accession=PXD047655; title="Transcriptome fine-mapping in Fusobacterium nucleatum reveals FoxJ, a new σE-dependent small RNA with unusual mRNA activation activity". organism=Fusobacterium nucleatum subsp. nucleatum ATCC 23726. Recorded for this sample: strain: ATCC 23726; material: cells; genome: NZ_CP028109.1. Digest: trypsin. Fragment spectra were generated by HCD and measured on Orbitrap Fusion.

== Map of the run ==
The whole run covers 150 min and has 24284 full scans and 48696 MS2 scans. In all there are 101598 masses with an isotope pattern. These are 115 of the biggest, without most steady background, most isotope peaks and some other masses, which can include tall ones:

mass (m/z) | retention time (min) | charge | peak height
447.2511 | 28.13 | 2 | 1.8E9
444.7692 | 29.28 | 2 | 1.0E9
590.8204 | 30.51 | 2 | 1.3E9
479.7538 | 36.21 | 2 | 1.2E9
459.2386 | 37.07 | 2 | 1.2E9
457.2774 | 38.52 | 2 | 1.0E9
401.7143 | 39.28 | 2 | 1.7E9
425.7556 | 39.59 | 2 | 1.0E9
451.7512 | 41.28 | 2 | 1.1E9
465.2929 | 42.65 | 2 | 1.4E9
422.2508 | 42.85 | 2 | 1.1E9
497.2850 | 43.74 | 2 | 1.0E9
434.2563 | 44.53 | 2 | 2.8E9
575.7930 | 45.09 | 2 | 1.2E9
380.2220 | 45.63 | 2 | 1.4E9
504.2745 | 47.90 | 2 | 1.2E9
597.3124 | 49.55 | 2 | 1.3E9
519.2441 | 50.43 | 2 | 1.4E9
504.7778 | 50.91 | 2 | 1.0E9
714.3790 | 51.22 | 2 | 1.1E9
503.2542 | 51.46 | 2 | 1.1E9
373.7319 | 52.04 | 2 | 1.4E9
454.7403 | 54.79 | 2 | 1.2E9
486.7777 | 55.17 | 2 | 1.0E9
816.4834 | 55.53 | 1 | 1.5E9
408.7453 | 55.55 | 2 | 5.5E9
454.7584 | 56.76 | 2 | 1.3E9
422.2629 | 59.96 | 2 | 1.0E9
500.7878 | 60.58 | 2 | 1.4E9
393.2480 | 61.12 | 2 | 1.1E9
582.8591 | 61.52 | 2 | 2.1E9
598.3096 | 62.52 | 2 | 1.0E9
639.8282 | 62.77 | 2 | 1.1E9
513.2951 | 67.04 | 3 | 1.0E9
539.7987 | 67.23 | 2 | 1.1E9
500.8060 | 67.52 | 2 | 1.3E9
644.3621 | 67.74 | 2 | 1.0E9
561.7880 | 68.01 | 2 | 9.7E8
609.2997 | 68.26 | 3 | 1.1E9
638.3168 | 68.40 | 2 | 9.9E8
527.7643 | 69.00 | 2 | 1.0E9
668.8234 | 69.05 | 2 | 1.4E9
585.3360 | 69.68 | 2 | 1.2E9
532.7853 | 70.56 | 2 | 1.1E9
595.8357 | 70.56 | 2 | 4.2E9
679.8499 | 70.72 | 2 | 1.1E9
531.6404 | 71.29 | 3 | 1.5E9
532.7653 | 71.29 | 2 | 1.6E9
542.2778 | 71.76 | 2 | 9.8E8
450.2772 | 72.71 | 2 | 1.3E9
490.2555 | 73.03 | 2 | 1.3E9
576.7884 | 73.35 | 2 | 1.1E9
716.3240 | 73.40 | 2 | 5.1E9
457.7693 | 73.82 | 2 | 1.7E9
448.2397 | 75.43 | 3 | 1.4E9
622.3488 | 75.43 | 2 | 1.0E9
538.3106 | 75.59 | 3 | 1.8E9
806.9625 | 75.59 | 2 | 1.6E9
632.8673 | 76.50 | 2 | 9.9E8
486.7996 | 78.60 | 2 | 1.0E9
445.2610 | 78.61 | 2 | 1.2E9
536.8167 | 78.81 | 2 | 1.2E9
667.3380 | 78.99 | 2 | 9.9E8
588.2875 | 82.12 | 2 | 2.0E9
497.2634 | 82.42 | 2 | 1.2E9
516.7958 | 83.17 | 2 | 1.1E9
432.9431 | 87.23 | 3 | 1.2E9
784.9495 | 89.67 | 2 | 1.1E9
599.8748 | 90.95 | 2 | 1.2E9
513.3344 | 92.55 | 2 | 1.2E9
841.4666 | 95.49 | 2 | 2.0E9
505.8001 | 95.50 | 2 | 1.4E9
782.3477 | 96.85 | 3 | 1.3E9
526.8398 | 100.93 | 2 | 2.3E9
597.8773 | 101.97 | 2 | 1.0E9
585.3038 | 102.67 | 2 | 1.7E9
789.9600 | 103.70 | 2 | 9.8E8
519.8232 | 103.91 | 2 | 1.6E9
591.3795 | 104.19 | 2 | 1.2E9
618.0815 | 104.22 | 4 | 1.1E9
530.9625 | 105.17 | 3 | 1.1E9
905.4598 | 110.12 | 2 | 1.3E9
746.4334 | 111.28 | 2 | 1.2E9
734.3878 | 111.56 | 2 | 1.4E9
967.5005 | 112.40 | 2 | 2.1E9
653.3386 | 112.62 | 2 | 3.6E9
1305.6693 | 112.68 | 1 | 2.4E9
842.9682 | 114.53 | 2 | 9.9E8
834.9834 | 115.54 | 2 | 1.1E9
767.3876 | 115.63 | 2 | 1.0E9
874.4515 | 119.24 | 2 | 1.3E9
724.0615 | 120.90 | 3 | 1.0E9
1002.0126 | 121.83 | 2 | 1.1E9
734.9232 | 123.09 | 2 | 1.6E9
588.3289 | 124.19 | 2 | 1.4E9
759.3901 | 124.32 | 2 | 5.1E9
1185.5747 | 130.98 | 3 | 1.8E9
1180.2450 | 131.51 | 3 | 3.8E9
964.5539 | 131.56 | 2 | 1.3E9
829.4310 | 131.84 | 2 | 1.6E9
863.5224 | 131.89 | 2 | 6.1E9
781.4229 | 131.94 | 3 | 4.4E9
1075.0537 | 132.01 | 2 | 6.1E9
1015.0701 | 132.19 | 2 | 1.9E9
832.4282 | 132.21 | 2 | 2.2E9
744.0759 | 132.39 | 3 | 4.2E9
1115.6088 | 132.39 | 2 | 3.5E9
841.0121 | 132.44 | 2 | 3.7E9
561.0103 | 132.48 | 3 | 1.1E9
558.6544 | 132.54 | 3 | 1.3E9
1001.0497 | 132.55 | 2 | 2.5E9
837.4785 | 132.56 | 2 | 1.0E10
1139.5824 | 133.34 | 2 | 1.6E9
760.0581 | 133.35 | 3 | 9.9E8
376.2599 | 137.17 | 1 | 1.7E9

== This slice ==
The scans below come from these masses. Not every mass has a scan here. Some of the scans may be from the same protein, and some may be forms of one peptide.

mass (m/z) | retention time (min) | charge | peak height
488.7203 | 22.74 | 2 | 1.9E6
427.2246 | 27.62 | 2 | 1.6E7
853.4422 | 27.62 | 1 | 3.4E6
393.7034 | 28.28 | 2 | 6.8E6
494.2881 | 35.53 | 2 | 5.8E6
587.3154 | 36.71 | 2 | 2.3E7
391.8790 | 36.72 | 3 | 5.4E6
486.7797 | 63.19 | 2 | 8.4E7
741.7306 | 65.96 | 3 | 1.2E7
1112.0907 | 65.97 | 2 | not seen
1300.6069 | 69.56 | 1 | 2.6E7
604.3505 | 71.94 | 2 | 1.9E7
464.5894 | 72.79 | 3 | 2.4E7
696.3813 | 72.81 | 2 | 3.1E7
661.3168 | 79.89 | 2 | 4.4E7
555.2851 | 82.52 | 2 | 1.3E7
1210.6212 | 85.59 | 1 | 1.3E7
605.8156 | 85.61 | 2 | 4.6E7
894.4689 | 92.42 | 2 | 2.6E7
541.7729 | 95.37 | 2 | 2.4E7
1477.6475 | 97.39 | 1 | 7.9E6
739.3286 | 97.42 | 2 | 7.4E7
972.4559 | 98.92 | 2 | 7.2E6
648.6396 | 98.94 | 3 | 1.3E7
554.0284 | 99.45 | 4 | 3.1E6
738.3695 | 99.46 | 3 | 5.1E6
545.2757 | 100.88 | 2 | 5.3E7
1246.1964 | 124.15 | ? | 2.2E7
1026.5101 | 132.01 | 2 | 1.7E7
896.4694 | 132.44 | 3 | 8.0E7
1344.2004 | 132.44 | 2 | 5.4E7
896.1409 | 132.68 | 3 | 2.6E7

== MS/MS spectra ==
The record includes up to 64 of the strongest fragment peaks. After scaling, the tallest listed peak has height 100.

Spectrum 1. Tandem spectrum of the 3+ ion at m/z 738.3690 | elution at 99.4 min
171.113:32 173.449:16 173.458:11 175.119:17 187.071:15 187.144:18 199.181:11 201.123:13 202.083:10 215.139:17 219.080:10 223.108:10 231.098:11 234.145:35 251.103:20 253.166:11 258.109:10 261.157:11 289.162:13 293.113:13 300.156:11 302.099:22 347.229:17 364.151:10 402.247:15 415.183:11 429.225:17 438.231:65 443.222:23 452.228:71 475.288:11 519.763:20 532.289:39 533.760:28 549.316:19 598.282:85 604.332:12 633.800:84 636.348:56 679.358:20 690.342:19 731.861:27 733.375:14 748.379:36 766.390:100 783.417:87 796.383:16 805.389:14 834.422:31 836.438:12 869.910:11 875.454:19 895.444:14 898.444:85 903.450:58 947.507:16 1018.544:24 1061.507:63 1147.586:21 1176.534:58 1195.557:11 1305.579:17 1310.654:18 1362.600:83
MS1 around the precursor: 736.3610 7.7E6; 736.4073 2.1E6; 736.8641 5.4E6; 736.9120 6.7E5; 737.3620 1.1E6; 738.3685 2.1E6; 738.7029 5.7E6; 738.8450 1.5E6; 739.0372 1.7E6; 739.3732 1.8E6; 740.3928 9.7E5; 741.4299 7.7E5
Putative peptide: LRFDFSHYEALTEEQLSK
Assignment confidence: very strong, 99%
Protein: Alanine--tRNA ligase (alaS, D5RBP3)
Labelled peaks: LT-CO internal 187.144, LS internal 201.123, LT internal 215.139, TE internal 231.098, y2 234.145, b2-NH3 253.166, EQ internal 258.109, YE internal 293.113, y3 347.229, YEA internal 364.151, b7-H2O(2+) 443.222, b7(2+) 452.228, y4 475.288, b4 532.289, b8(2+) 533.760, b9(2+) 598.282, y5 604.332, b10(2+) 633.800, b5 679.358, b11(2+) 690.342, b12-H2O(2+) 731.861, y6 733.375, b6-H2O 748.379, b6 766.390, b13-H2O(2+) 796.383, b13(2+) 805.389, y7 834.422, b14(2+) 869.910, a7 875.454, b7 903.450, y8 947.507, y9 1018.544, y10 1147.586, b9 1195.557, y11 1310.654
Further peaks fit a co-eluting peptide: IGEDYDFSFLNR (2+), giving b2 171.113, y1 175.119, y2 289.162, b3 300.156, y3 402.247, b4 415.183, y4 549.316, y5 636.348, y6 783.417, y7 898.444, y8 1061.507, y9 1176.534, y10 1305.579, y11 1362.600

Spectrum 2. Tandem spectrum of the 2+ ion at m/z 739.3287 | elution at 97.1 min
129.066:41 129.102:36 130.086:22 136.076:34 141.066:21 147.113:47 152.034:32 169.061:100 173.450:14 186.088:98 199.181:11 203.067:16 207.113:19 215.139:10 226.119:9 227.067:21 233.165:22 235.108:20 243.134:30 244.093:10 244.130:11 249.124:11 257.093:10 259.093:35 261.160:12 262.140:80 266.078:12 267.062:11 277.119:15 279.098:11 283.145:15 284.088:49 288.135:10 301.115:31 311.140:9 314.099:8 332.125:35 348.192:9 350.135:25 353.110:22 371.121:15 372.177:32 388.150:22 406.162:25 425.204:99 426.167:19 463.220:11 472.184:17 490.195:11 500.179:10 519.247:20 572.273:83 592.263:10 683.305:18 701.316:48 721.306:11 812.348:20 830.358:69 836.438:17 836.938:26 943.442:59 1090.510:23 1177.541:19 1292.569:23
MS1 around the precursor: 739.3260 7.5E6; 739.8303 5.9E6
Putative peptide: GQDSFIEEFYDK
Assignment confidence: very strong, 99%
Protein: Alanine--tRNA ligase (alaS, D5RBP3)
Labelled peaks: y1-H2O 129.102, y1-NH3 130.086, Imm-Y 136.076, y1 147.113, b2-NH3 169.061, b2 186.088, DS internal 203.067, SF-CO internal 207.113, IE-CO internal 215.139, FI-CO internal 233.165, SF internal 235.108, IE internal 243.134, QD internal 244.093, y2-H2O 244.130, EF-CO internal 249.124, EE internal 259.093, FI internal 261.160, y2 262.140, EF internal 277.119, YD internal 279.098, FY-CO internal 283.145, b3-NH3 284.088, b3 301.115, FY internal 311.140, DSF-H2O internal 332.125, SFI internal 348.192, DSF internal 350.135, b4-NH3 371.121, IEE internal 372.177, b4 388.150, EEF internal 406.162, y3 425.204, FYD internal 426.167, y7-H2O(2+) 463.220, FIEE internal 519.247, y4 572.273, y5-H2O 683.305, y5 701.316, y6-H2O 812.348, y6 830.358, y7 943.442, y8 1090.510, y9 1177.541, y10 1292.569

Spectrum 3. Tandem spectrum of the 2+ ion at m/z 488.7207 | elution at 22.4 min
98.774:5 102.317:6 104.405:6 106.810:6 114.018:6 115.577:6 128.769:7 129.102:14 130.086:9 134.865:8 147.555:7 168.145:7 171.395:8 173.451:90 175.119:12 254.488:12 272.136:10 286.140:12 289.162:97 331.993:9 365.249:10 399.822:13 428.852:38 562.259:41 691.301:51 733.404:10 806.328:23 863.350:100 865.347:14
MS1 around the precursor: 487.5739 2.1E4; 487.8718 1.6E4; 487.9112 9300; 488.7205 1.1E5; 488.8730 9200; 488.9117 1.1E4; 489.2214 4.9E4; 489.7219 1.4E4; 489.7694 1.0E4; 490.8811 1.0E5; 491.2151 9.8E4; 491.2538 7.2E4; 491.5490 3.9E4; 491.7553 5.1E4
Putative peptide: IGDEGTDNR
Assignment confidence: very strong, 99%
Protein: Alanine--tRNA ligase (alaS, D5RBP3)
Labelled peaks: y1 175.119, y2-NH3 272.136, b3 286.140, y2 289.162, y5 562.259, y6 691.301, y7 806.328, y8 863.350

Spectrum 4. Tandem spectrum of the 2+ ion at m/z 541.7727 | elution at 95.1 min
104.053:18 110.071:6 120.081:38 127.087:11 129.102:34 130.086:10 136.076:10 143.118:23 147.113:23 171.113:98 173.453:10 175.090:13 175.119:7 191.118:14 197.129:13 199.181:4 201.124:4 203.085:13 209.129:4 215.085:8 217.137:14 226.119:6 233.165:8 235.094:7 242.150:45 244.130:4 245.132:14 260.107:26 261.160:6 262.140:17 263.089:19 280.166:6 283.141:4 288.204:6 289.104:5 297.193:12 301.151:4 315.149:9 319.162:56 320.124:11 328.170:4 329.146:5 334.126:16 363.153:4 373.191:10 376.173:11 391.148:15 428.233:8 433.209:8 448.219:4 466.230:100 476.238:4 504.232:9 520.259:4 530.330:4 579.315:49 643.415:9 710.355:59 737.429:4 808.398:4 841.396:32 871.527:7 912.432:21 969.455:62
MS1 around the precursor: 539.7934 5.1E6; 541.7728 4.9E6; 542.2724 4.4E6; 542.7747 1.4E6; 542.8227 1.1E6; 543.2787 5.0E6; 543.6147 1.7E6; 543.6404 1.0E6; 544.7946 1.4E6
Putative peptide: LGAMMLFGDK
Assignment confidence: very strong, 99%
Protein: Alanine--tRNA ligase (alaS, D5RBP3)
Labelled peaks: Imm-M 104.053, Imm-F 120.081, y1-H2O 129.102, y1-NH3 130.086, a2 143.118, y1 147.113, b2 171.113, AM-CO internal 175.090, AM internal 203.085, ML-CO internal 217.137, LF-CO internal 233.165, MM-CO internal 235.094, b3 242.150, y2-H2O 244.130, ML internal 245.132, GAM internal 260.107, LF internal 261.160, y2 262.140, MM internal 263.089, y3-H2O 301.151, y3 319.162, FGD internal 320.124, AMM internal 334.126, b4 373.191, MML internal 376.173, GAMM internal 391.148, LFGD internal 433.209, y4-H2O 448.219, y4 466.230, a5 476.238, b5 504.232, y5 579.315, y6 710.355, y7 841.396, y8 912.432, y9 969.455

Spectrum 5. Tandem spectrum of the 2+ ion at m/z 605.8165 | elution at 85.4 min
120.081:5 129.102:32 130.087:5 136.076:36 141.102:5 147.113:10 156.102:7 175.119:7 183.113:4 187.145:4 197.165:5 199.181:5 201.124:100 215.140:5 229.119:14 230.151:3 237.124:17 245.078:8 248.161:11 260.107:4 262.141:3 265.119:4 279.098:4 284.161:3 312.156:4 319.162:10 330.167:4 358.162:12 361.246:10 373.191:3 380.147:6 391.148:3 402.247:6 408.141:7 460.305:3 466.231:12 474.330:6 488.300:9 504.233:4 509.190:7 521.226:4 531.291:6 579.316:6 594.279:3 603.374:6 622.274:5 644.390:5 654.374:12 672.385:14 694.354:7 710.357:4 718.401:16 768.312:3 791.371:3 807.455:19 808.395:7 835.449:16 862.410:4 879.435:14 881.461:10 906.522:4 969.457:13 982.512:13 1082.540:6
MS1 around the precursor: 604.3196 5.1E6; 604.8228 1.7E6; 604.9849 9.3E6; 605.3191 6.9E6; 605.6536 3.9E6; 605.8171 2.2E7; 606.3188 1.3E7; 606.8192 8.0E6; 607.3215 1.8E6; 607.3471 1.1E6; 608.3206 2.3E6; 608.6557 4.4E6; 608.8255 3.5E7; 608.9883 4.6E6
Compared with scan 4, the neutral mass is about 128.09 Da heavier. The peaks in common include scan 4's y1, y2, y3, y4, y5, y6 and y9.
Putative peptide: KLGAMMLFGDK
Assignment confidence: strong, 90%
Runners-up: DITYDELLTK (very weak, 5%)
Protein: Alanine--tRNA ligase (alaS, D5RBP3)
Labelled peaks (top candidate): Imm-F 120.081, y1-H2O 129.102, y1-NH3 130.087, y1 147.113, y2 262.141, y3 319.162, y4 466.231, y5 579.316, y6 710.357, y9 969.457, y10 1082.540
Further peaks fit a co-eluting peptide: RLFAPSYVANYENLR (3+), giving y1 175.119, y3 402.247, b4 488.300, y4 531.291, b6 672.385, y5 694.354, y6 808.395, b7 835.449, y7 879.435

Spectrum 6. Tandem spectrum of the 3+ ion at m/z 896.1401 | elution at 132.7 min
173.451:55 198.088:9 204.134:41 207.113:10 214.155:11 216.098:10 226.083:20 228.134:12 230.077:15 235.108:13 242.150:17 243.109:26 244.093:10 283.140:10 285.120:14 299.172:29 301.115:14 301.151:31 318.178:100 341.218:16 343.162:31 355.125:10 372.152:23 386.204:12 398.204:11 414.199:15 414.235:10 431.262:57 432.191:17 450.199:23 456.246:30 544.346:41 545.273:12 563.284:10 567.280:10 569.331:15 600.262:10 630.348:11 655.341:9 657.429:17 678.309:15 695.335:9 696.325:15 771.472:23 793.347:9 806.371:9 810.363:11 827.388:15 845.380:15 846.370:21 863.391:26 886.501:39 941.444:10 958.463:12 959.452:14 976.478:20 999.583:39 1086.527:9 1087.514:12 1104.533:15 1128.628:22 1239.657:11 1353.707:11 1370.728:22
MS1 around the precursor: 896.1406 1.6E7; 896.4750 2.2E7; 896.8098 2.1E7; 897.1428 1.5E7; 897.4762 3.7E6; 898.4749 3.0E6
Putative peptide: FSNTLDQGIQLVNQEIDNLLINGK
Assignment confidence: very strong, 99%
Protein: Alanine--tRNA ligase (alaS, D5RBP3)
Labelled peaks: NT-H2O internal 198.088, y2 204.134, a2 207.113, IQ-CO internal 214.155, NT internal 216.098, NL internal 228.134, DN internal 230.077, b2 235.108, IQ internal 242.150, NQ internal 243.109, DQ internal 244.093, QGI internal 299.172, DQG internal 301.115, y3-NH3 301.151, y3 318.178, QLV internal 341.218, IDN internal 343.162, NQE internal 372.152, LDQG internal 414.199, y4-NH3 414.235, y4 431.262, b4-H2O 432.191, b4 450.199, IDNL internal 456.246, y5 544.346, b5-H2O 545.273, b5 563.284, y6 657.429, b6 678.309, y7 771.472, b7 806.371, b8-H2O 845.380, b8-NH3 846.370, b8 863.391, y8 886.501, b9-H2O 958.463, b9-NH3 959.452, b9 976.478, y9 999.583, b10-H2O 1086.527, b10-NH3 1087.514, b10 1104.533, y10 1128.628, y11-NH3 1239.657, y12-NH3 1353.707, y12 1370.728

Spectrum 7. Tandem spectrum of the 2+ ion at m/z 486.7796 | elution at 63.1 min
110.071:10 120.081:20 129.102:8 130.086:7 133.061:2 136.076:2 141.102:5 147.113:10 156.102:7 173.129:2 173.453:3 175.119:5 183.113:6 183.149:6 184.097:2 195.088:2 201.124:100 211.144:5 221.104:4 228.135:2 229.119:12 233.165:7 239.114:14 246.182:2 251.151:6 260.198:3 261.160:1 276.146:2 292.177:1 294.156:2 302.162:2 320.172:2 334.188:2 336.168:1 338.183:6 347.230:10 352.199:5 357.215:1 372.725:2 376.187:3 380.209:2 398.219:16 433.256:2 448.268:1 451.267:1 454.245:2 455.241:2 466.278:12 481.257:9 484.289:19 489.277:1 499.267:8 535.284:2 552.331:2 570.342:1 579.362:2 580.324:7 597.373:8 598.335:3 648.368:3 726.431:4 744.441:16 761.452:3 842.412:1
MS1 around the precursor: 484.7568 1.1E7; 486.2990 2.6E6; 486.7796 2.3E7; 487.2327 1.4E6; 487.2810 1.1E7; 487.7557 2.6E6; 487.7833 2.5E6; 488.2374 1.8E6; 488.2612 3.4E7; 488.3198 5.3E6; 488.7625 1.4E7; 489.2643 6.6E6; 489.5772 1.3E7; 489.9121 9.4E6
Putative peptide: DIFIHTVK
Assignment confidence: very strong, 99%
Protein: Alanine--tRNA ligase (alaS, D5RBP3)
Labelled peaks: Imm-H 110.071, Imm-F 120.081, y1-H2O 129.102, y1-NH3 130.086, y1 147.113, a2 201.124, HT-H2O internal 221.104, b2 229.119, IF-CO internal 233.165, HT internal 239.114, y2 246.182, IH internal 251.151, IF internal 261.160, HTV-H2O internal 320.172, IHT-H2O internal 334.188, HTV internal 338.183, y3 347.230, IHT internal 352.199, y6(2+) 372.725, b3 376.187, FIH internal 398.219, IHTV internal 451.267, y4-H2O 466.278, y4 484.289, FIHT internal 499.267, y5-H2O 579.362, y5 597.373, y6-H2O 726.431, y6 744.441

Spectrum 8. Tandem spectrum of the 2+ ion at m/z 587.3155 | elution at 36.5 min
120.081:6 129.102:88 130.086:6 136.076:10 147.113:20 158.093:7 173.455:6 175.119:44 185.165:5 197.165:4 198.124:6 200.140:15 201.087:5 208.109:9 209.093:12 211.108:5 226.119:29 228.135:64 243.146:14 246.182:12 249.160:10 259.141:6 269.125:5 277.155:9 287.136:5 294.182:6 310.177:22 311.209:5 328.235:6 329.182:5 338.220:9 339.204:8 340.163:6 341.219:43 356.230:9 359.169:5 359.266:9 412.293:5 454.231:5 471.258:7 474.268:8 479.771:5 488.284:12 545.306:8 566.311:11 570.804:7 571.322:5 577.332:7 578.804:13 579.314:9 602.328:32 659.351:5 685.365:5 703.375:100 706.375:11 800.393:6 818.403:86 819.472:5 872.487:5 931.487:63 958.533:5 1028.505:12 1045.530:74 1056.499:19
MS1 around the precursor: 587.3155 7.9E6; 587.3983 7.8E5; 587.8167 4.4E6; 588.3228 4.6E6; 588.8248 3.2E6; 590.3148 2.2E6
Putative peptide: KNIDTGAGLER
Assignment confidence: very strong, 99%
Protein: Alanine--tRNA ligase (alaS, D5RBP3)
Labelled peaks: y1-NH3 158.093, y1 175.119, NI-CO internal 200.140, b2-NH3 226.119, NI internal 228.135, b2 243.146, y2-NH3 287.136, a3 328.235, b3-H2O 338.220, b3-NH3 339.204, b3 356.230, b4-NH3 454.231, b4 471.258, y4 474.268, y5 545.306, prec-NH3(2+) 578.804, y6 602.328, y7-H2O 685.365, y7 703.375, y8-H2O 800.393, y8 818.403, y9 931.487, y10-NH3 1028.505, y10 1045.530

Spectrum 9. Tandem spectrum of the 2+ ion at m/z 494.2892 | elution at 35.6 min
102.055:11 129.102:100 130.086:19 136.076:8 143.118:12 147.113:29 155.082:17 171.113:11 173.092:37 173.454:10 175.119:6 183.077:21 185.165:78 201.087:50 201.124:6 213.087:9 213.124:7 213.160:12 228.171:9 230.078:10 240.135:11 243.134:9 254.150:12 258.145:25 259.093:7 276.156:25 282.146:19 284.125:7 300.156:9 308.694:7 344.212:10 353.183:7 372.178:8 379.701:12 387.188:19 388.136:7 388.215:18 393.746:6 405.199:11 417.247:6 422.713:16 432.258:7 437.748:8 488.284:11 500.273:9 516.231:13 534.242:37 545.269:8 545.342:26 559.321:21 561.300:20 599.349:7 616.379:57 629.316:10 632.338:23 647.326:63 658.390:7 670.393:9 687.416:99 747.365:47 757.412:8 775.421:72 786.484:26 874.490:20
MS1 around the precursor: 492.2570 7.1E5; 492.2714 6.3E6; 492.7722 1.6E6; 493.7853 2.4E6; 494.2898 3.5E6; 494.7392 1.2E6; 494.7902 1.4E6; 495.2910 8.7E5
Putative peptide: IVKIEEEK
Assignment confidence: very strong, 99%
Protein: Alanine--tRNA ligase (alaS, D5RBP3)
Labelled peaks: Imm-E 102.055, y1-H2O 129.102, y1-NH3 130.086, y1 147.113, a2 185.165, b2 213.160, y2-H2O 258.145, y2 276.156, IEE internal 372.178, y6-NH3(2+) 379.701, y3-H2O 387.188, EEE internal 388.136, y6(2+) 388.215, y3 405.199, y7(2+) 437.748, KIEE internal 500.273, y4-H2O 516.231, y4 534.242, y5-H2O 629.316, y5 647.326, y6-H2O 757.412, y6 775.421, y7 874.490
Further peaks fit a co-eluting peptide: EAVAALREK (2+), giving b2 201.087, b3 300.156, y3 432.258, y4 545.342, y5 616.379, y6 687.416, y7 786.484

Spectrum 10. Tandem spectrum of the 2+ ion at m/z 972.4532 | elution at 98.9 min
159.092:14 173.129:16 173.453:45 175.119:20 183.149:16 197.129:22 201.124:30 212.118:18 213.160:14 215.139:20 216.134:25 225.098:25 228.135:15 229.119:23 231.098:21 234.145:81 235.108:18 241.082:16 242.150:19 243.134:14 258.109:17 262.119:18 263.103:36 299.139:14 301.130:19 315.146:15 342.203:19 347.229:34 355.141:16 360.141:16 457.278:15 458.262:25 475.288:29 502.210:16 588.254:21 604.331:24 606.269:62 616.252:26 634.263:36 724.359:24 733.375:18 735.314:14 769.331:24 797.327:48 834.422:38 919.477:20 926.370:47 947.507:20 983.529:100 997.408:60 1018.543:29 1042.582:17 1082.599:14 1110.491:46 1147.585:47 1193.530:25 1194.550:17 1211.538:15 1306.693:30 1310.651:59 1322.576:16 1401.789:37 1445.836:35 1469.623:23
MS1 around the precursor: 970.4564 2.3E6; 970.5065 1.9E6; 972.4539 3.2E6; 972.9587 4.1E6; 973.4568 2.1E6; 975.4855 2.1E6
Against scan 1, this peptide measures about 269.19 Da lighter. Shared peaks include that scan's y4, y5, y6, y7, y8, y9, y10 and y11. Moved by the same mass, divided by the ion's charge: scan 1's b4 to 263.103 (b2 here), b7 to 634.263 (b5 here), b9 to 926.370 (b7 here), b14(2+) to 735.314 (b12(2+) here).
Putative peptide: FDFSHYEALTEEQLSK
Assignment confidence: very strong, 99%
Protein: Alanine--tRNA ligase (alaS, D5RBP3)
Labelled peaks: LS-CO internal 173.129, LT-H2O internal 197.129, LS internal 201.124, LT internal 215.139, y2-H2O 216.134, SH internal 225.098, TE internal 231.098, y2 234.145, a2 235.108, QL internal 242.150, EQ internal 258.109, b2 263.103, HY internal 301.130, y3 347.229, TEE internal 360.141, y4-H2O 457.278, y4-NH3 458.262, y4 475.288, y5 604.331, b10(2+) 606.269, b5-H2O 616.252, b5 634.263, y12(2+) 724.359, y6 733.375, b12(2+) 735.314, a6 769.331, b6 797.327, y7 834.422, b7 926.370, y8 947.507, b8 997.408, y9 1018.543, b9 1110.491, y10 1147.585, b10-H2O 1193.530, b10 1211.538, y11 1310.651, b11-H2O 1322.576, b12 1469.623

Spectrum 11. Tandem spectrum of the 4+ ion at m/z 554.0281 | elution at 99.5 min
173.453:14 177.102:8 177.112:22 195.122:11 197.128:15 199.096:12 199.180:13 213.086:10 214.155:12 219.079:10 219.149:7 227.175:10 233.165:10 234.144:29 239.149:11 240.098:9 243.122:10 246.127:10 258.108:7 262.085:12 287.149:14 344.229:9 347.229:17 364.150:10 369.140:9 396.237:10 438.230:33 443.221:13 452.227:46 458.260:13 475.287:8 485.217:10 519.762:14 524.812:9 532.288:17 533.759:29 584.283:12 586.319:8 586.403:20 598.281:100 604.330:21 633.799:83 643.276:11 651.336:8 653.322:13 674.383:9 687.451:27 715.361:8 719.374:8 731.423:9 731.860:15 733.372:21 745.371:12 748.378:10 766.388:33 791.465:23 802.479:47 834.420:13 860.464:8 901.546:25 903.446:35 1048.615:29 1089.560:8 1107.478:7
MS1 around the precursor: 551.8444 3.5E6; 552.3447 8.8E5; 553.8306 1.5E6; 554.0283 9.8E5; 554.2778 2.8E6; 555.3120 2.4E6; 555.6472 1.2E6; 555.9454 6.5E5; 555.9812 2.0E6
Same neutral mass as scan 1, in a different charge state and at about the same time. The peaks in common include that scan's b9(2+), b10(2+), y2, y3, y4, y5, y6 and y7.
Putative peptide: LRFDFSHYEALTEEQLSK
Assignment confidence: very strong, 99%
Protein: Alanine--tRNA ligase (alaS, D5RBP3)
Labelled peaks: y2 234.144, EQ-H2O internal 240.098, EQ internal 258.108, y3 347.229, YEA internal 364.150, b7-H2O(2+) 443.221, b7(2+) 452.227, y4-NH3 458.260, y4 475.287, b4 532.288, b8(2+) 533.759, y5-H2O 586.319, b9(2+) 598.281, y5 604.330, b10(2+) 633.799, y6-H2O 715.361, b12-H2O(2+) 731.860, y6 733.372, b6-H2O 748.378, b6 766.388, y7 834.420, b7 903.446

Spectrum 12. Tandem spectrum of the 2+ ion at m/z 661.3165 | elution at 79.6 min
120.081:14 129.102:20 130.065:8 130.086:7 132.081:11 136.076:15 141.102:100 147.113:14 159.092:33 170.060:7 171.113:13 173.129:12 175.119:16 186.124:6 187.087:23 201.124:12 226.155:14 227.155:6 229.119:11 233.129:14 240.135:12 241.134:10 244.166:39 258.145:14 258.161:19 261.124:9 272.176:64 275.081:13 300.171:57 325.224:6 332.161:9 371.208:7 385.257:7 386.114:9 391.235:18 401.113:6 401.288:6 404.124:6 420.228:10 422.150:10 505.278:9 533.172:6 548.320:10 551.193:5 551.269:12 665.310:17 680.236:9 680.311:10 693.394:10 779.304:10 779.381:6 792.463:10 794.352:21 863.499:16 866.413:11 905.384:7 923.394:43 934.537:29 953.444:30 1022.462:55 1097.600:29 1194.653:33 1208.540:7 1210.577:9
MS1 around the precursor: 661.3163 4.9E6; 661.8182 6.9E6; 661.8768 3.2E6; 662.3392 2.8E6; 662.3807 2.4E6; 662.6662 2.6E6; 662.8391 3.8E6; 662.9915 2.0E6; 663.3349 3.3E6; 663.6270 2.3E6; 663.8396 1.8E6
Putative peptide: IWVEEC(cam)NFPK
Assignment confidence: very strong, 99%
Protein: Alanine--tRNA ligase (alaS, D5RBP3)
Labelled peaks: Imm-F 120.081, y1-H2O 129.102, y1-NH3 130.086, y1 147.113, Imm-W 159.092, y2-H2O 226.155, y2 244.166, a2 272.176, b2 300.171, EC(cam)N-H2O internal 386.114, y3 391.235, EC(cam)N internal 404.124, C(cam)NF internal 422.150, y4 505.278, EC(cam)NF internal 551.193, y5 665.310, y6 794.352, y7-H2O 905.384, y7 923.394, y8 1022.462, y9 1208.540

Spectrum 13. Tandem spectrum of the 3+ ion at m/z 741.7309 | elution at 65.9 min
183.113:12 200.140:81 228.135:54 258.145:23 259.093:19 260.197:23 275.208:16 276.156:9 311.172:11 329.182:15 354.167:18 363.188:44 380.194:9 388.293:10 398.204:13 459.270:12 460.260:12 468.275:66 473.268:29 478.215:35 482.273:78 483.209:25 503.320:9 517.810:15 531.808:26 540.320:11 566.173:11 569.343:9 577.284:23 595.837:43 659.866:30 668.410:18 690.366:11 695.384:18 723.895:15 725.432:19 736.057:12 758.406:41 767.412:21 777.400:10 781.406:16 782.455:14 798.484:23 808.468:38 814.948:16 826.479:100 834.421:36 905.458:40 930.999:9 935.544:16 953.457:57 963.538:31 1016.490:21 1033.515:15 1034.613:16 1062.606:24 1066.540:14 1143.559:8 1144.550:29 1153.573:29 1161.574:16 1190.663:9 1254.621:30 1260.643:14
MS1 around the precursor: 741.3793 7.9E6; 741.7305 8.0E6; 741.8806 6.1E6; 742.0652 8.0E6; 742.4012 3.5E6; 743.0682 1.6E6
Putative peptide: ALREVVGTHVQQAGSLVDSEK
Assignment confidence: very strong, 99%
Protein: Alanine--tRNA ligase (alaS, D5RBP3)
Labelled peaks: VQ-CO internal 200.140, VQ internal 228.135, y2-H2O 258.145, y2 276.156, AGSL internal 329.182, y3 363.188, b9-H2O(2+) 473.268, y4 478.215, b9(2+) 482.273, b10(2+) 531.808, b5 569.343, y5 577.284, b11(2+) 595.837, b12(2+) 659.866, b6 668.410, y6 690.366, b13(2+) 695.384, b14(2+) 723.895, b7 725.432, prec-NH3(3+) 736.057, b15-H2O(2+) 758.406, b15(2+) 767.412, y7 777.400, a8 798.484, b8-H2O 808.468, b16-H2O(2+) 814.948, b8 826.479, y8 834.421, y9 905.458, b18(2+) 930.999, a9 935.544, b9 963.538, y10-NH3 1016.490, y10 1033.515, a10 1034.613, b10 1062.606, y11-H2O 1143.559, y11-NH3 1144.550, y11 1161.574, b11 1190.663, y12 1260.643

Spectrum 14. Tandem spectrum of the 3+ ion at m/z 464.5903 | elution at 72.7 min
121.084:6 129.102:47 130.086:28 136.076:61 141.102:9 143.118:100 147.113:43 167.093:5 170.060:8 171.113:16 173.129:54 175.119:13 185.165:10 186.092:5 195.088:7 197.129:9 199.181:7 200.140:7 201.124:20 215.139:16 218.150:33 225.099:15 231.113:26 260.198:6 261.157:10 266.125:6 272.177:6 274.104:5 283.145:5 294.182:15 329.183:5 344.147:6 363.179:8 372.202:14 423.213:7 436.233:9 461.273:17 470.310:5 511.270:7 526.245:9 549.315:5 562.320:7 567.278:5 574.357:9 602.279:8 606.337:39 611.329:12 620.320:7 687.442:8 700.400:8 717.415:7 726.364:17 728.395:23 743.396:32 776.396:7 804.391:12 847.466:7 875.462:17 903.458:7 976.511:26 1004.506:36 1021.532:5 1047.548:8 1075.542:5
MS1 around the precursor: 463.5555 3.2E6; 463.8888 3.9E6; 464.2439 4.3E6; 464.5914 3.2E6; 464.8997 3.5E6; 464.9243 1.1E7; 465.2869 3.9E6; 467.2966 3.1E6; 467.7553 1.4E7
Putative peptide: GITVLREEFEAK
Assignment confidence: strong, 90%
Protein: Alanine--tRNA ligase (alaS, D5RBP3)
Labelled peaks: y1-H2O 129.102, y1-NH3 130.086, a2 143.118, y1 147.113, b2 171.113, y2-H2O 200.140, y2-NH3 201.124, y2 218.150, y3-H2O 329.183, TVLR internal 470.310, y8(2+) 511.270, y10(2+) 611.329, y8-NH3 1004.506, y8 1021.532

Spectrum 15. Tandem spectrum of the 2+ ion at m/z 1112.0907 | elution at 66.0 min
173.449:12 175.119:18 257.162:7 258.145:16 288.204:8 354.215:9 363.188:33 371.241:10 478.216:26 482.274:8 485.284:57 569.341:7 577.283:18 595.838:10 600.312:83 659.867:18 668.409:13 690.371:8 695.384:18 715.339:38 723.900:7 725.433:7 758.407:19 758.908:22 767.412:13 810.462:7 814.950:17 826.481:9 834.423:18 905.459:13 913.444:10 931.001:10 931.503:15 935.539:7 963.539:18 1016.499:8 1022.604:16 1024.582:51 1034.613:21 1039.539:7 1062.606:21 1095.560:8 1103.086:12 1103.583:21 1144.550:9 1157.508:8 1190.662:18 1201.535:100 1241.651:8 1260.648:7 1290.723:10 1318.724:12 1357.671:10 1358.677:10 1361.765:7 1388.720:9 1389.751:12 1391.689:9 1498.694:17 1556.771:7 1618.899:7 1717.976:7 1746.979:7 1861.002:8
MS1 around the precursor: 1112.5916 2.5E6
The same neutral mass as scan 13, at another charge and at about the same time. Shared peaks include that scan's b18(2+), y3, y4, y5, y6, y8, y9 and y12.
Putative peptide: ALREVVGTHVQQAGSLVDSEK
Assignment confidence: very strong, 99%
Protein: Alanine--tRNA ligase (alaS, D5RBP3)
Labelled peaks: y2-H2O 258.145, y3 363.188, y4 478.216, b5 569.341, y5 577.283, b11(2+) 595.838, b12(2+) 659.867, b6 668.409, y6 690.371, b13(2+) 695.384, b14(2+) 723.900, b7 725.433, b15-H2O(2+) 758.407, b15-NH3(2+) 758.908, b15(2+) 767.412, b16-H2O(2+) 814.950, b8 826.481, y8 834.423, y9 905.459, b18(2+) 931.001, b18(2+) 13C 931.503, a9 935.539, b9 963.539, y10-NH3 1016.499, a10 1034.613, b10 1062.606, prec-H2O(2+) 1103.086, prec-NH3(2+) 1103.583, y11-NH3 1144.550, b11 1190.662, y12 1260.648, a12 1290.723, b12 1318.724, a13 1361.765, b13 1389.751, b18 1861.002

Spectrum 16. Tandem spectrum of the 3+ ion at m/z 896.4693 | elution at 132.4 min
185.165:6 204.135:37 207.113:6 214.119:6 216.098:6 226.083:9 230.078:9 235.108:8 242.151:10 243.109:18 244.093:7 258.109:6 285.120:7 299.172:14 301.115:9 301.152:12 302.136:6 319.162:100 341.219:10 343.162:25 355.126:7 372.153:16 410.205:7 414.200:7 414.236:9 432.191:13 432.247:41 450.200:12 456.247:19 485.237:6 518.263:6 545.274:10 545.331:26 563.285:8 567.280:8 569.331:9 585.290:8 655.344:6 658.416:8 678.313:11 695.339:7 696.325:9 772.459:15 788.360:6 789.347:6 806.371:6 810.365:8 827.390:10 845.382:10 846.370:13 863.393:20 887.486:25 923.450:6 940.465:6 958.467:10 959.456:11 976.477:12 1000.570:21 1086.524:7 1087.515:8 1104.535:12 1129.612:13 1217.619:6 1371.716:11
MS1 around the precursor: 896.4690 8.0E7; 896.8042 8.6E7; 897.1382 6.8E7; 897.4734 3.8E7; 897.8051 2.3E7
Compared with scan 6, the neutral mass is about 0.99 Da heavier. Recurring here: that scan's b4, b5, b6, b7, b8, b9, b10 and y2. Shifted by that mass: scan 6's y3 to 319.162, y4 to 432.247, y5 to 545.331, y6 to 658.416, y7 to 772.459.
Putative peptide: FSNTLDQGIQLVNQEIDNLLIN(deam)GK
Assignment confidence: very strong, 99%
Protein: Alanine--tRNA ligase (alaS, D5RBP3)
Labelled peaks: y2 204.135, a2 207.113, VN internal 214.119, NT internal 216.098, DN internal 230.078, b2 235.108, IQ internal 242.151, NQ internal 243.109, DQ internal 244.093, QE internal 258.109, QGI internal 299.172, DQG internal 301.115, y3-H2O 301.152, y3-NH3 302.136, y3 319.162, QLV internal 341.219, IDN internal 343.162, NQE internal 372.153, LDQG internal 414.200, y4-H2O 414.236, b4-H2O 432.191, y4 432.247, b4 450.200, IDNL internal 456.247, NQEI internal 485.237, b5-H2O 545.274, y5 545.331, b5 563.285, y6 658.416, b6 678.313, y7 772.459, b7-H2O 788.360, b7-NH3 789.347, b7 806.371, b8-H2O 845.382, b8-NH3 846.370, b8 863.393, y8 887.486, b9-H2O 958.467, b9-NH3 959.456, b9 976.477, y9 1000.570, b10-H2O 1086.524, b10-NH3 1087.515, b10 1104.535, y10 1129.612, b11 1217.619, y12 1371.716

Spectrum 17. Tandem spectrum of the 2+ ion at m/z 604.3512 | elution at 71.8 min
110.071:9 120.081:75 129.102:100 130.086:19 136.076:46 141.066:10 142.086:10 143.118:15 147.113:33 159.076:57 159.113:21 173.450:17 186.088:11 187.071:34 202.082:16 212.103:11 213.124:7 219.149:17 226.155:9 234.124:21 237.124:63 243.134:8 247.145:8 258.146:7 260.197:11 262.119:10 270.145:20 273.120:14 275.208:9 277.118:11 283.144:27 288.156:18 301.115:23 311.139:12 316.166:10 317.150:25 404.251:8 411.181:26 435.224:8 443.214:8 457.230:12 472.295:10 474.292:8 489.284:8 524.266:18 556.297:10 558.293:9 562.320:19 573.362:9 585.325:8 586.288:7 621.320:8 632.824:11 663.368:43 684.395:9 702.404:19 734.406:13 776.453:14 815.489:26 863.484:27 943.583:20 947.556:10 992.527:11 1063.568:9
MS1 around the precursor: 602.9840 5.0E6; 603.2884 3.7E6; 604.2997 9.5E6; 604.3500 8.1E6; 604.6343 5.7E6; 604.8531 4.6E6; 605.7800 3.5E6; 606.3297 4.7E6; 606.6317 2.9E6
Putative peptide: TYKLEVDVIK
Assignment confidence: strong, 95%
Runners-up: TYKLEVDIVK (very weak, 5%)
Protein: Alanine--tRNA ligase (alaS, D5RBP3)
Labelled peaks (top candidate): y1-H2O 129.102, y1-NH3 130.086, Imm-Y 136.076, y1 147.113, a2 237.124, y2 260.197, EVDV internal 443.214, LEVD internal 457.230, y8(2+) 472.295, y4 474.292, y5 573.362, y6-H2O 684.395, y6 702.404, b6 734.406, y7 815.489, y8 943.583

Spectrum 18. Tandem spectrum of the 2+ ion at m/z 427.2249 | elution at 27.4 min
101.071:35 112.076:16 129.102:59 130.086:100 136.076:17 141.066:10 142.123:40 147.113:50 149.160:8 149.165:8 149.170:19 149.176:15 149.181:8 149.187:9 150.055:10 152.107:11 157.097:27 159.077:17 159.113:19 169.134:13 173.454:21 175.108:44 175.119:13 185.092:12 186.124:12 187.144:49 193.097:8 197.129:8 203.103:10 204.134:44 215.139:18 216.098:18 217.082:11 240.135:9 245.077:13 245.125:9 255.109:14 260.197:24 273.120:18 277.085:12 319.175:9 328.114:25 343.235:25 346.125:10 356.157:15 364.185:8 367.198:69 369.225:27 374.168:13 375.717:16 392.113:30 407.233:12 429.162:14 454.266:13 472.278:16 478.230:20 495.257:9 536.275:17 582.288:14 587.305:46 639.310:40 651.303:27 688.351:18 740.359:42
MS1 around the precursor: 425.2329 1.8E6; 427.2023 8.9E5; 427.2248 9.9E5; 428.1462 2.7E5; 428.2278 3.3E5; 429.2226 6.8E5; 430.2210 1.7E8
Putative peptide: ITGSQYGK
Assignment confidence: very strong, 99%
Protein: Alanine--tRNA ligase (alaS, D5RBP3)
Labelled peaks: Imm-Q 101.071, y1-H2O 129.102, y1-NH3 130.086, Imm-Y 136.076, y1 147.113, y2-H2O 186.124, a2 187.144, b2-H2O 197.129, y2 204.134, b2 215.139, GSQ-H2O internal 255.109, GSQ internal 273.120, y3 367.198, TGSQ internal 374.168, y4-NH3 478.230, y4 495.257, y5 582.288, y6 639.310, y7 740.359

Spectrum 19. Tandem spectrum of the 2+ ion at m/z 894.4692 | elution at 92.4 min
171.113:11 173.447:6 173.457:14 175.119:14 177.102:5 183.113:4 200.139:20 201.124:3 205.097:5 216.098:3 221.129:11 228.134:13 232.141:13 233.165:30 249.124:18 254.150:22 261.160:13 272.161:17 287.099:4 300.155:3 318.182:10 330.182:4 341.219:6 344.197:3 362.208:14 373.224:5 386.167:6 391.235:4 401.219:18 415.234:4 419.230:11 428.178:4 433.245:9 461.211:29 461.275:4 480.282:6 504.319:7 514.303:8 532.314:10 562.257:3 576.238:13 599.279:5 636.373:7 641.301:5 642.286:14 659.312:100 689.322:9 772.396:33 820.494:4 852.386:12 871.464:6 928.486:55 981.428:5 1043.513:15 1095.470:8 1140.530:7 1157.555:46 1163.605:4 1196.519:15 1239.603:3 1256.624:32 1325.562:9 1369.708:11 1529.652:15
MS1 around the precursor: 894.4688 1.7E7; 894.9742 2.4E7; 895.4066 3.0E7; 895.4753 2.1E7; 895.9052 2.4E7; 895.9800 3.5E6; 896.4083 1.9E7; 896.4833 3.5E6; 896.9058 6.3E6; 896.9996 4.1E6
Putative peptide: AVTFLVNDGVIPSNEGR
Assignment confidence: very strong, 99%
Protein: Alanine--tRNA ligase (alaS, D5RBP3)
Labelled peaks: b2 171.113, y1 175.119, VT-H2O internal 183.113, VT internal 201.124, TF-CO internal 221.129, y2 232.141, FL-CO internal 233.165, TF internal 249.124, b3-H2O 254.150, FL internal 261.160, b3 272.161, NDG internal 287.099, TFL-H2O internal 344.197, TFL internal 362.208, VNDG internal 386.167, a4 391.235, b4-H2O 401.219, b4 419.230, PSNE internal 428.178, VTFL internal 461.275, a5 504.319, b5-H2O 514.303, b5 532.314, y5 562.257, y6-H2O 641.301, y6-NH3 642.286, y6 659.312, y7 772.396, y8 871.464, y9 928.486, y10 1043.513, y11-NH3 1140.530, y11 1157.555, y12-NH3 1239.603, y12 1256.624, y13 1369.708

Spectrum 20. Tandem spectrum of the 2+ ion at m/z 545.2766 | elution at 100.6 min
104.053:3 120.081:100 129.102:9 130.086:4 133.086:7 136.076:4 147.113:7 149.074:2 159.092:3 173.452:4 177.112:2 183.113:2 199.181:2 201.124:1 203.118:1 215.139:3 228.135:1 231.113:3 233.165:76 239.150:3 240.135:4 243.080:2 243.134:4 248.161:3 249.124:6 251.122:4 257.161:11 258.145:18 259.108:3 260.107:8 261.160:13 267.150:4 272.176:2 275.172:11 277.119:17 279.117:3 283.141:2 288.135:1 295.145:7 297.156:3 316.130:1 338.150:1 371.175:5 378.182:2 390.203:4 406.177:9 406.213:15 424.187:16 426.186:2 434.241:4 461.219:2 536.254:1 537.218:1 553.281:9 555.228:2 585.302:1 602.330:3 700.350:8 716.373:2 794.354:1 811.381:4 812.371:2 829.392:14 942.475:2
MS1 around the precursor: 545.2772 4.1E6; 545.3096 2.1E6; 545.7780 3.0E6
Putative peptide: FIEFFMQK
Assignment confidence: very strong, 99%
Protein: Alanine--tRNA ligase (alaS, D5RBP3)
Labelled peaks: Imm-M 104.053, Imm-F 120.081, y1-H2O 129.102, y1-NH3 130.086, y1 147.113, IE-CO internal 215.139, a2 233.165, IE internal 243.134, EF-CO internal 249.124, FM-CO internal 251.122, y2-H2O 257.161, y2-NH3 258.145, EF-H2O internal 259.108, MQ internal 260.107, b2 261.160, FF-CO internal 267.150, y2 275.172, EF internal 277.119, FM internal 279.117, FF internal 295.145, b3 390.203, EFF-H2O internal 406.177, y3 406.213, EFF internal 424.187, FFM internal 426.186, y4-NH3 536.254, y4 553.281, EFFM internal 555.228, y5 700.350, y6-H2O 811.381, y6-NH3 812.371, y6 829.392, y7 942.475

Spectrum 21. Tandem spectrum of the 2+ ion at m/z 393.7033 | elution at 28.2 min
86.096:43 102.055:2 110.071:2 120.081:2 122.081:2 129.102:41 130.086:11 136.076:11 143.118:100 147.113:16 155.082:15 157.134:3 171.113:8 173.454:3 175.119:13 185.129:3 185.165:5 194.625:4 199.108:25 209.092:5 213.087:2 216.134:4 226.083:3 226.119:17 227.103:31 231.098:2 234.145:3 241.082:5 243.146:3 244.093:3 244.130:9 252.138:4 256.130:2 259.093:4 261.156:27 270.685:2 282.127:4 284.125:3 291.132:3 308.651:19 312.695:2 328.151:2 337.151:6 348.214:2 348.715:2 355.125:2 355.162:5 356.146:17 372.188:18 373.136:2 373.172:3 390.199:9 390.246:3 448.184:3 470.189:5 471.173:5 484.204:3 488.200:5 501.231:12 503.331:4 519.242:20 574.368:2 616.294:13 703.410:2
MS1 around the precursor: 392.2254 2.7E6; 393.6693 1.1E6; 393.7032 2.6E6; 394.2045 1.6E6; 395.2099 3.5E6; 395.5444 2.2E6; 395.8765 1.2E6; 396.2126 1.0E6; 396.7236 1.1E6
Putative peptide: GIPEENK
Assignment confidence: strong, 90%
Protein: Alanine--tRNA ligase (alaS, D5RBP3)
Labelled peaks: Imm-L/I 86.096, Imm-E 102.055, y1-H2O 129.102, y1-NH3 130.086, a2 143.118, y1 147.113, b2 171.113, PE-CO internal 199.108, PE-H2O internal 209.092, EN-H2O internal 226.083, PE internal 227.103, EE-CO internal 231.098, EE-H2O internal 241.082, y2-H2O 243.146, EN internal 244.093, y2-NH3 244.130, EE internal 259.093, y2 261.156, y5(2+) 308.651, EEN-H2O internal 355.125, PEE internal 356.146, y3-H2O 372.188, EEN internal 373.136, y3-NH3 373.172, y3 390.199, PEEN internal 470.189, y4-H2O 501.231, y4 519.242, y5 616.294

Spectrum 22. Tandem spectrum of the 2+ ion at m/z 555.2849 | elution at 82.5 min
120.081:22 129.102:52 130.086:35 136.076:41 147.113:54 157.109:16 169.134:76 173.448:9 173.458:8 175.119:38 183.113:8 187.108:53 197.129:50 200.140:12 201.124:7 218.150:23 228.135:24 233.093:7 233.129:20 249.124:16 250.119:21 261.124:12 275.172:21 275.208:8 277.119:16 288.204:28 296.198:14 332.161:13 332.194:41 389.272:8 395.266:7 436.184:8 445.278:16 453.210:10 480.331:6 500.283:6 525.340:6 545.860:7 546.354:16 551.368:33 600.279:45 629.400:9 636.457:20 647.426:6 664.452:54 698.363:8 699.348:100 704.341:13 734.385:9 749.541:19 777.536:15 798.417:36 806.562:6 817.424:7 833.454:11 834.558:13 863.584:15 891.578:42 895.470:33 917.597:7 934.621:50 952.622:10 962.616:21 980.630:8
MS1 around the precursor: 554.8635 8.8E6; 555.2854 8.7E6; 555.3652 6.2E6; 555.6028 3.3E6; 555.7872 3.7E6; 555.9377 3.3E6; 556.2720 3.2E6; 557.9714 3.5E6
Putative peptide: FEVAYPDLR
Assignment confidence: strong, 90%
Protein: Alanine--tRNA ligase (alaS, D5RBP3)
Labelled peaks: Imm-F 120.081, Imm-Y 136.076, y1-H2O 157.109, y1 175.119, a2 249.124, b2 277.119, y2 288.204, y4 500.283, y6 734.385, y7 833.454
Further peaks fit a co-eluting peptide: RPLIAILGGAK (2+), giving y1 147.113, y2 218.150, y3 275.172, y4 332.194, y5 445.278, b4 480.331, b5 551.368, y7 629.400, b6 664.452, b7 777.536, b8 834.558, b9 891.578, y10 952.622, b10 962.616

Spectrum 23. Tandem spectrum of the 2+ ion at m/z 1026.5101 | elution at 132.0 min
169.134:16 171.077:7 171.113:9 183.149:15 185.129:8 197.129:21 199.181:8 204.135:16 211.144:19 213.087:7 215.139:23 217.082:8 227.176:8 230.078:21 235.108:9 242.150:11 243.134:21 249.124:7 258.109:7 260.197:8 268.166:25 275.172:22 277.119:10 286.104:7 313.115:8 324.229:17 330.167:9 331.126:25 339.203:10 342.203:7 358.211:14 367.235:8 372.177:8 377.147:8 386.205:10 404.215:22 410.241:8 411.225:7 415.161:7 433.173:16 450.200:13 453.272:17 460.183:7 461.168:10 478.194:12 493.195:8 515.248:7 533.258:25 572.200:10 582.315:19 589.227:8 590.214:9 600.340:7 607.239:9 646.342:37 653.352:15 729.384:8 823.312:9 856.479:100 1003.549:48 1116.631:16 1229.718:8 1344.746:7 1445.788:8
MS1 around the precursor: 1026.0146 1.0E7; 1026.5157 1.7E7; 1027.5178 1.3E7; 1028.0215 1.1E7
Putative peptide: TN(deam)NFETDLLFPILEEAGK
Assignment confidence: strong, 95%
Protein: Alanine--tRNA ligase (alaS, D5RBP3)
Labelled peaks: PI-CO internal 183.149, LL-CO internal 199.181, y2 204.135, PI internal 211.144, LE-CO internal 215.139, b2 217.082, LL internal 227.176, N(deam)N internal 230.078, LE internal 243.134, FE-CO internal 249.124, EAG internal 258.109, y3 275.172, FE internal 277.119, b3-H2O 313.115, PIL internal 324.229, TDL internal 330.167, b3 331.126, DLL internal 342.203, LFP internal 358.211, LEE internal 372.177, N(deam)NF internal 377.147, y4-H2O 386.205, y4 404.215, a4 450.200, PILE internal 453.272, b4-H2O 460.183, b4-NH3 461.168, b4 478.194, FETD internal 493.195, y5-H2O 515.248, y5 533.258, PILEE internal 582.315, b5-H2O 589.227, b5-NH3 590.214, b5 607.239, y6 646.342, PILEEA internal 653.352, b7 823.312, y8 856.479, y9 1003.549, y10 1116.631, y11 1229.718, y12 1344.746, y13 1445.788

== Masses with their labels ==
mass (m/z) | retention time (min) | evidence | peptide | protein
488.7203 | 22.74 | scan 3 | IGDEGTDNR | alaS
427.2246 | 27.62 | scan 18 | ITGSQYGK | alaS
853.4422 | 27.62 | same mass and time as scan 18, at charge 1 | ITGSQYGK | alaS
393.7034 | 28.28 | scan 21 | GIPEENK | alaS
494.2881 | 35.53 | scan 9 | IVKIEEEK | alaS
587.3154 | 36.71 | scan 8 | KNIDTGAGLER | alaS
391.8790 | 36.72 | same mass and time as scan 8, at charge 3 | KNIDTGAGLER | alaS
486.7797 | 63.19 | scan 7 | DIFIHTVK | alaS
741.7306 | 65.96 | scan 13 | ALREVVGTHVQQAGSLVDSEK | alaS
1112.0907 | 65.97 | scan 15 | ALREVVGTHVQQAGSLVDSEK | alaS
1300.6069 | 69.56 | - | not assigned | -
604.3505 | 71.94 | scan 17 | TYKLEVDVIK | alaS
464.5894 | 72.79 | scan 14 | GITVLREEFEAK | alaS
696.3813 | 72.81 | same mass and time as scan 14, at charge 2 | GITVLREEFEAK | alaS
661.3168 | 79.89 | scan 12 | IWVEEC(cam)NFPK | alaS
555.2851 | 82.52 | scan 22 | FEVAYPDLR | alaS
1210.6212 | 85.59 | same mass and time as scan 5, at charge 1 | KLGAMMLFGDK | alaS
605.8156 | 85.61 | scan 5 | KLGAMMLFGDK | alaS
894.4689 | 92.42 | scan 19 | AVTFLVNDGVIPSNEGR | alaS
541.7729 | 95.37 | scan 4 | LGAMMLFGDK | alaS
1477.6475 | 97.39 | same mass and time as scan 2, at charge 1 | GQDSFIEEFYDK | alaS
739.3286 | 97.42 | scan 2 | GQDSFIEEFYDK | alaS
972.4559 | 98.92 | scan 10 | FDFSHYEALTEEQLSK | alaS
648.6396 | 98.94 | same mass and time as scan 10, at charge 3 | FDFSHYEALTEEQLSK | alaS
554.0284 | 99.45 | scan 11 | LRFDFSHYEALTEEQLSK | alaS
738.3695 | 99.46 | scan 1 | LRFDFSHYEALTEEQLSK | alaS
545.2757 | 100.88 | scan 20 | FIEFFMQK | alaS
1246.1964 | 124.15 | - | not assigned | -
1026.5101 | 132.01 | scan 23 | TN(deam)NFETDLLFPILEEAGK | alaS
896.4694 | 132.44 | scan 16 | FSNTLDQGIQLVNQEIDNLLIN(deam)GK | alaS
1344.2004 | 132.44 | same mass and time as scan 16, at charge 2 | FSNTLDQGIQLVNQEIDNLLIN(deam)GK | alaS
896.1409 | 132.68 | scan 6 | FSNTLDQGIQLVNQEIDNLLINGK | alaS

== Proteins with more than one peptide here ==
- Scans 1, 2, 3, 4, 5, 6, 7, 8, 9, 10, 11, 12, 13, 14, 15, 16, 17, 18, 19, 20, 21, 22 and 23: 20 peptides of Alanine--tRNA ligase (alaS, D5RBP3). These scans cover residues 11-18, 134-143, 186-194, 220-230, 239-264, 281-297, 333-341, 350-381, 411-422, 441-452, 521-528, 532-548, 565-603 and 630-640 of its 867 residues.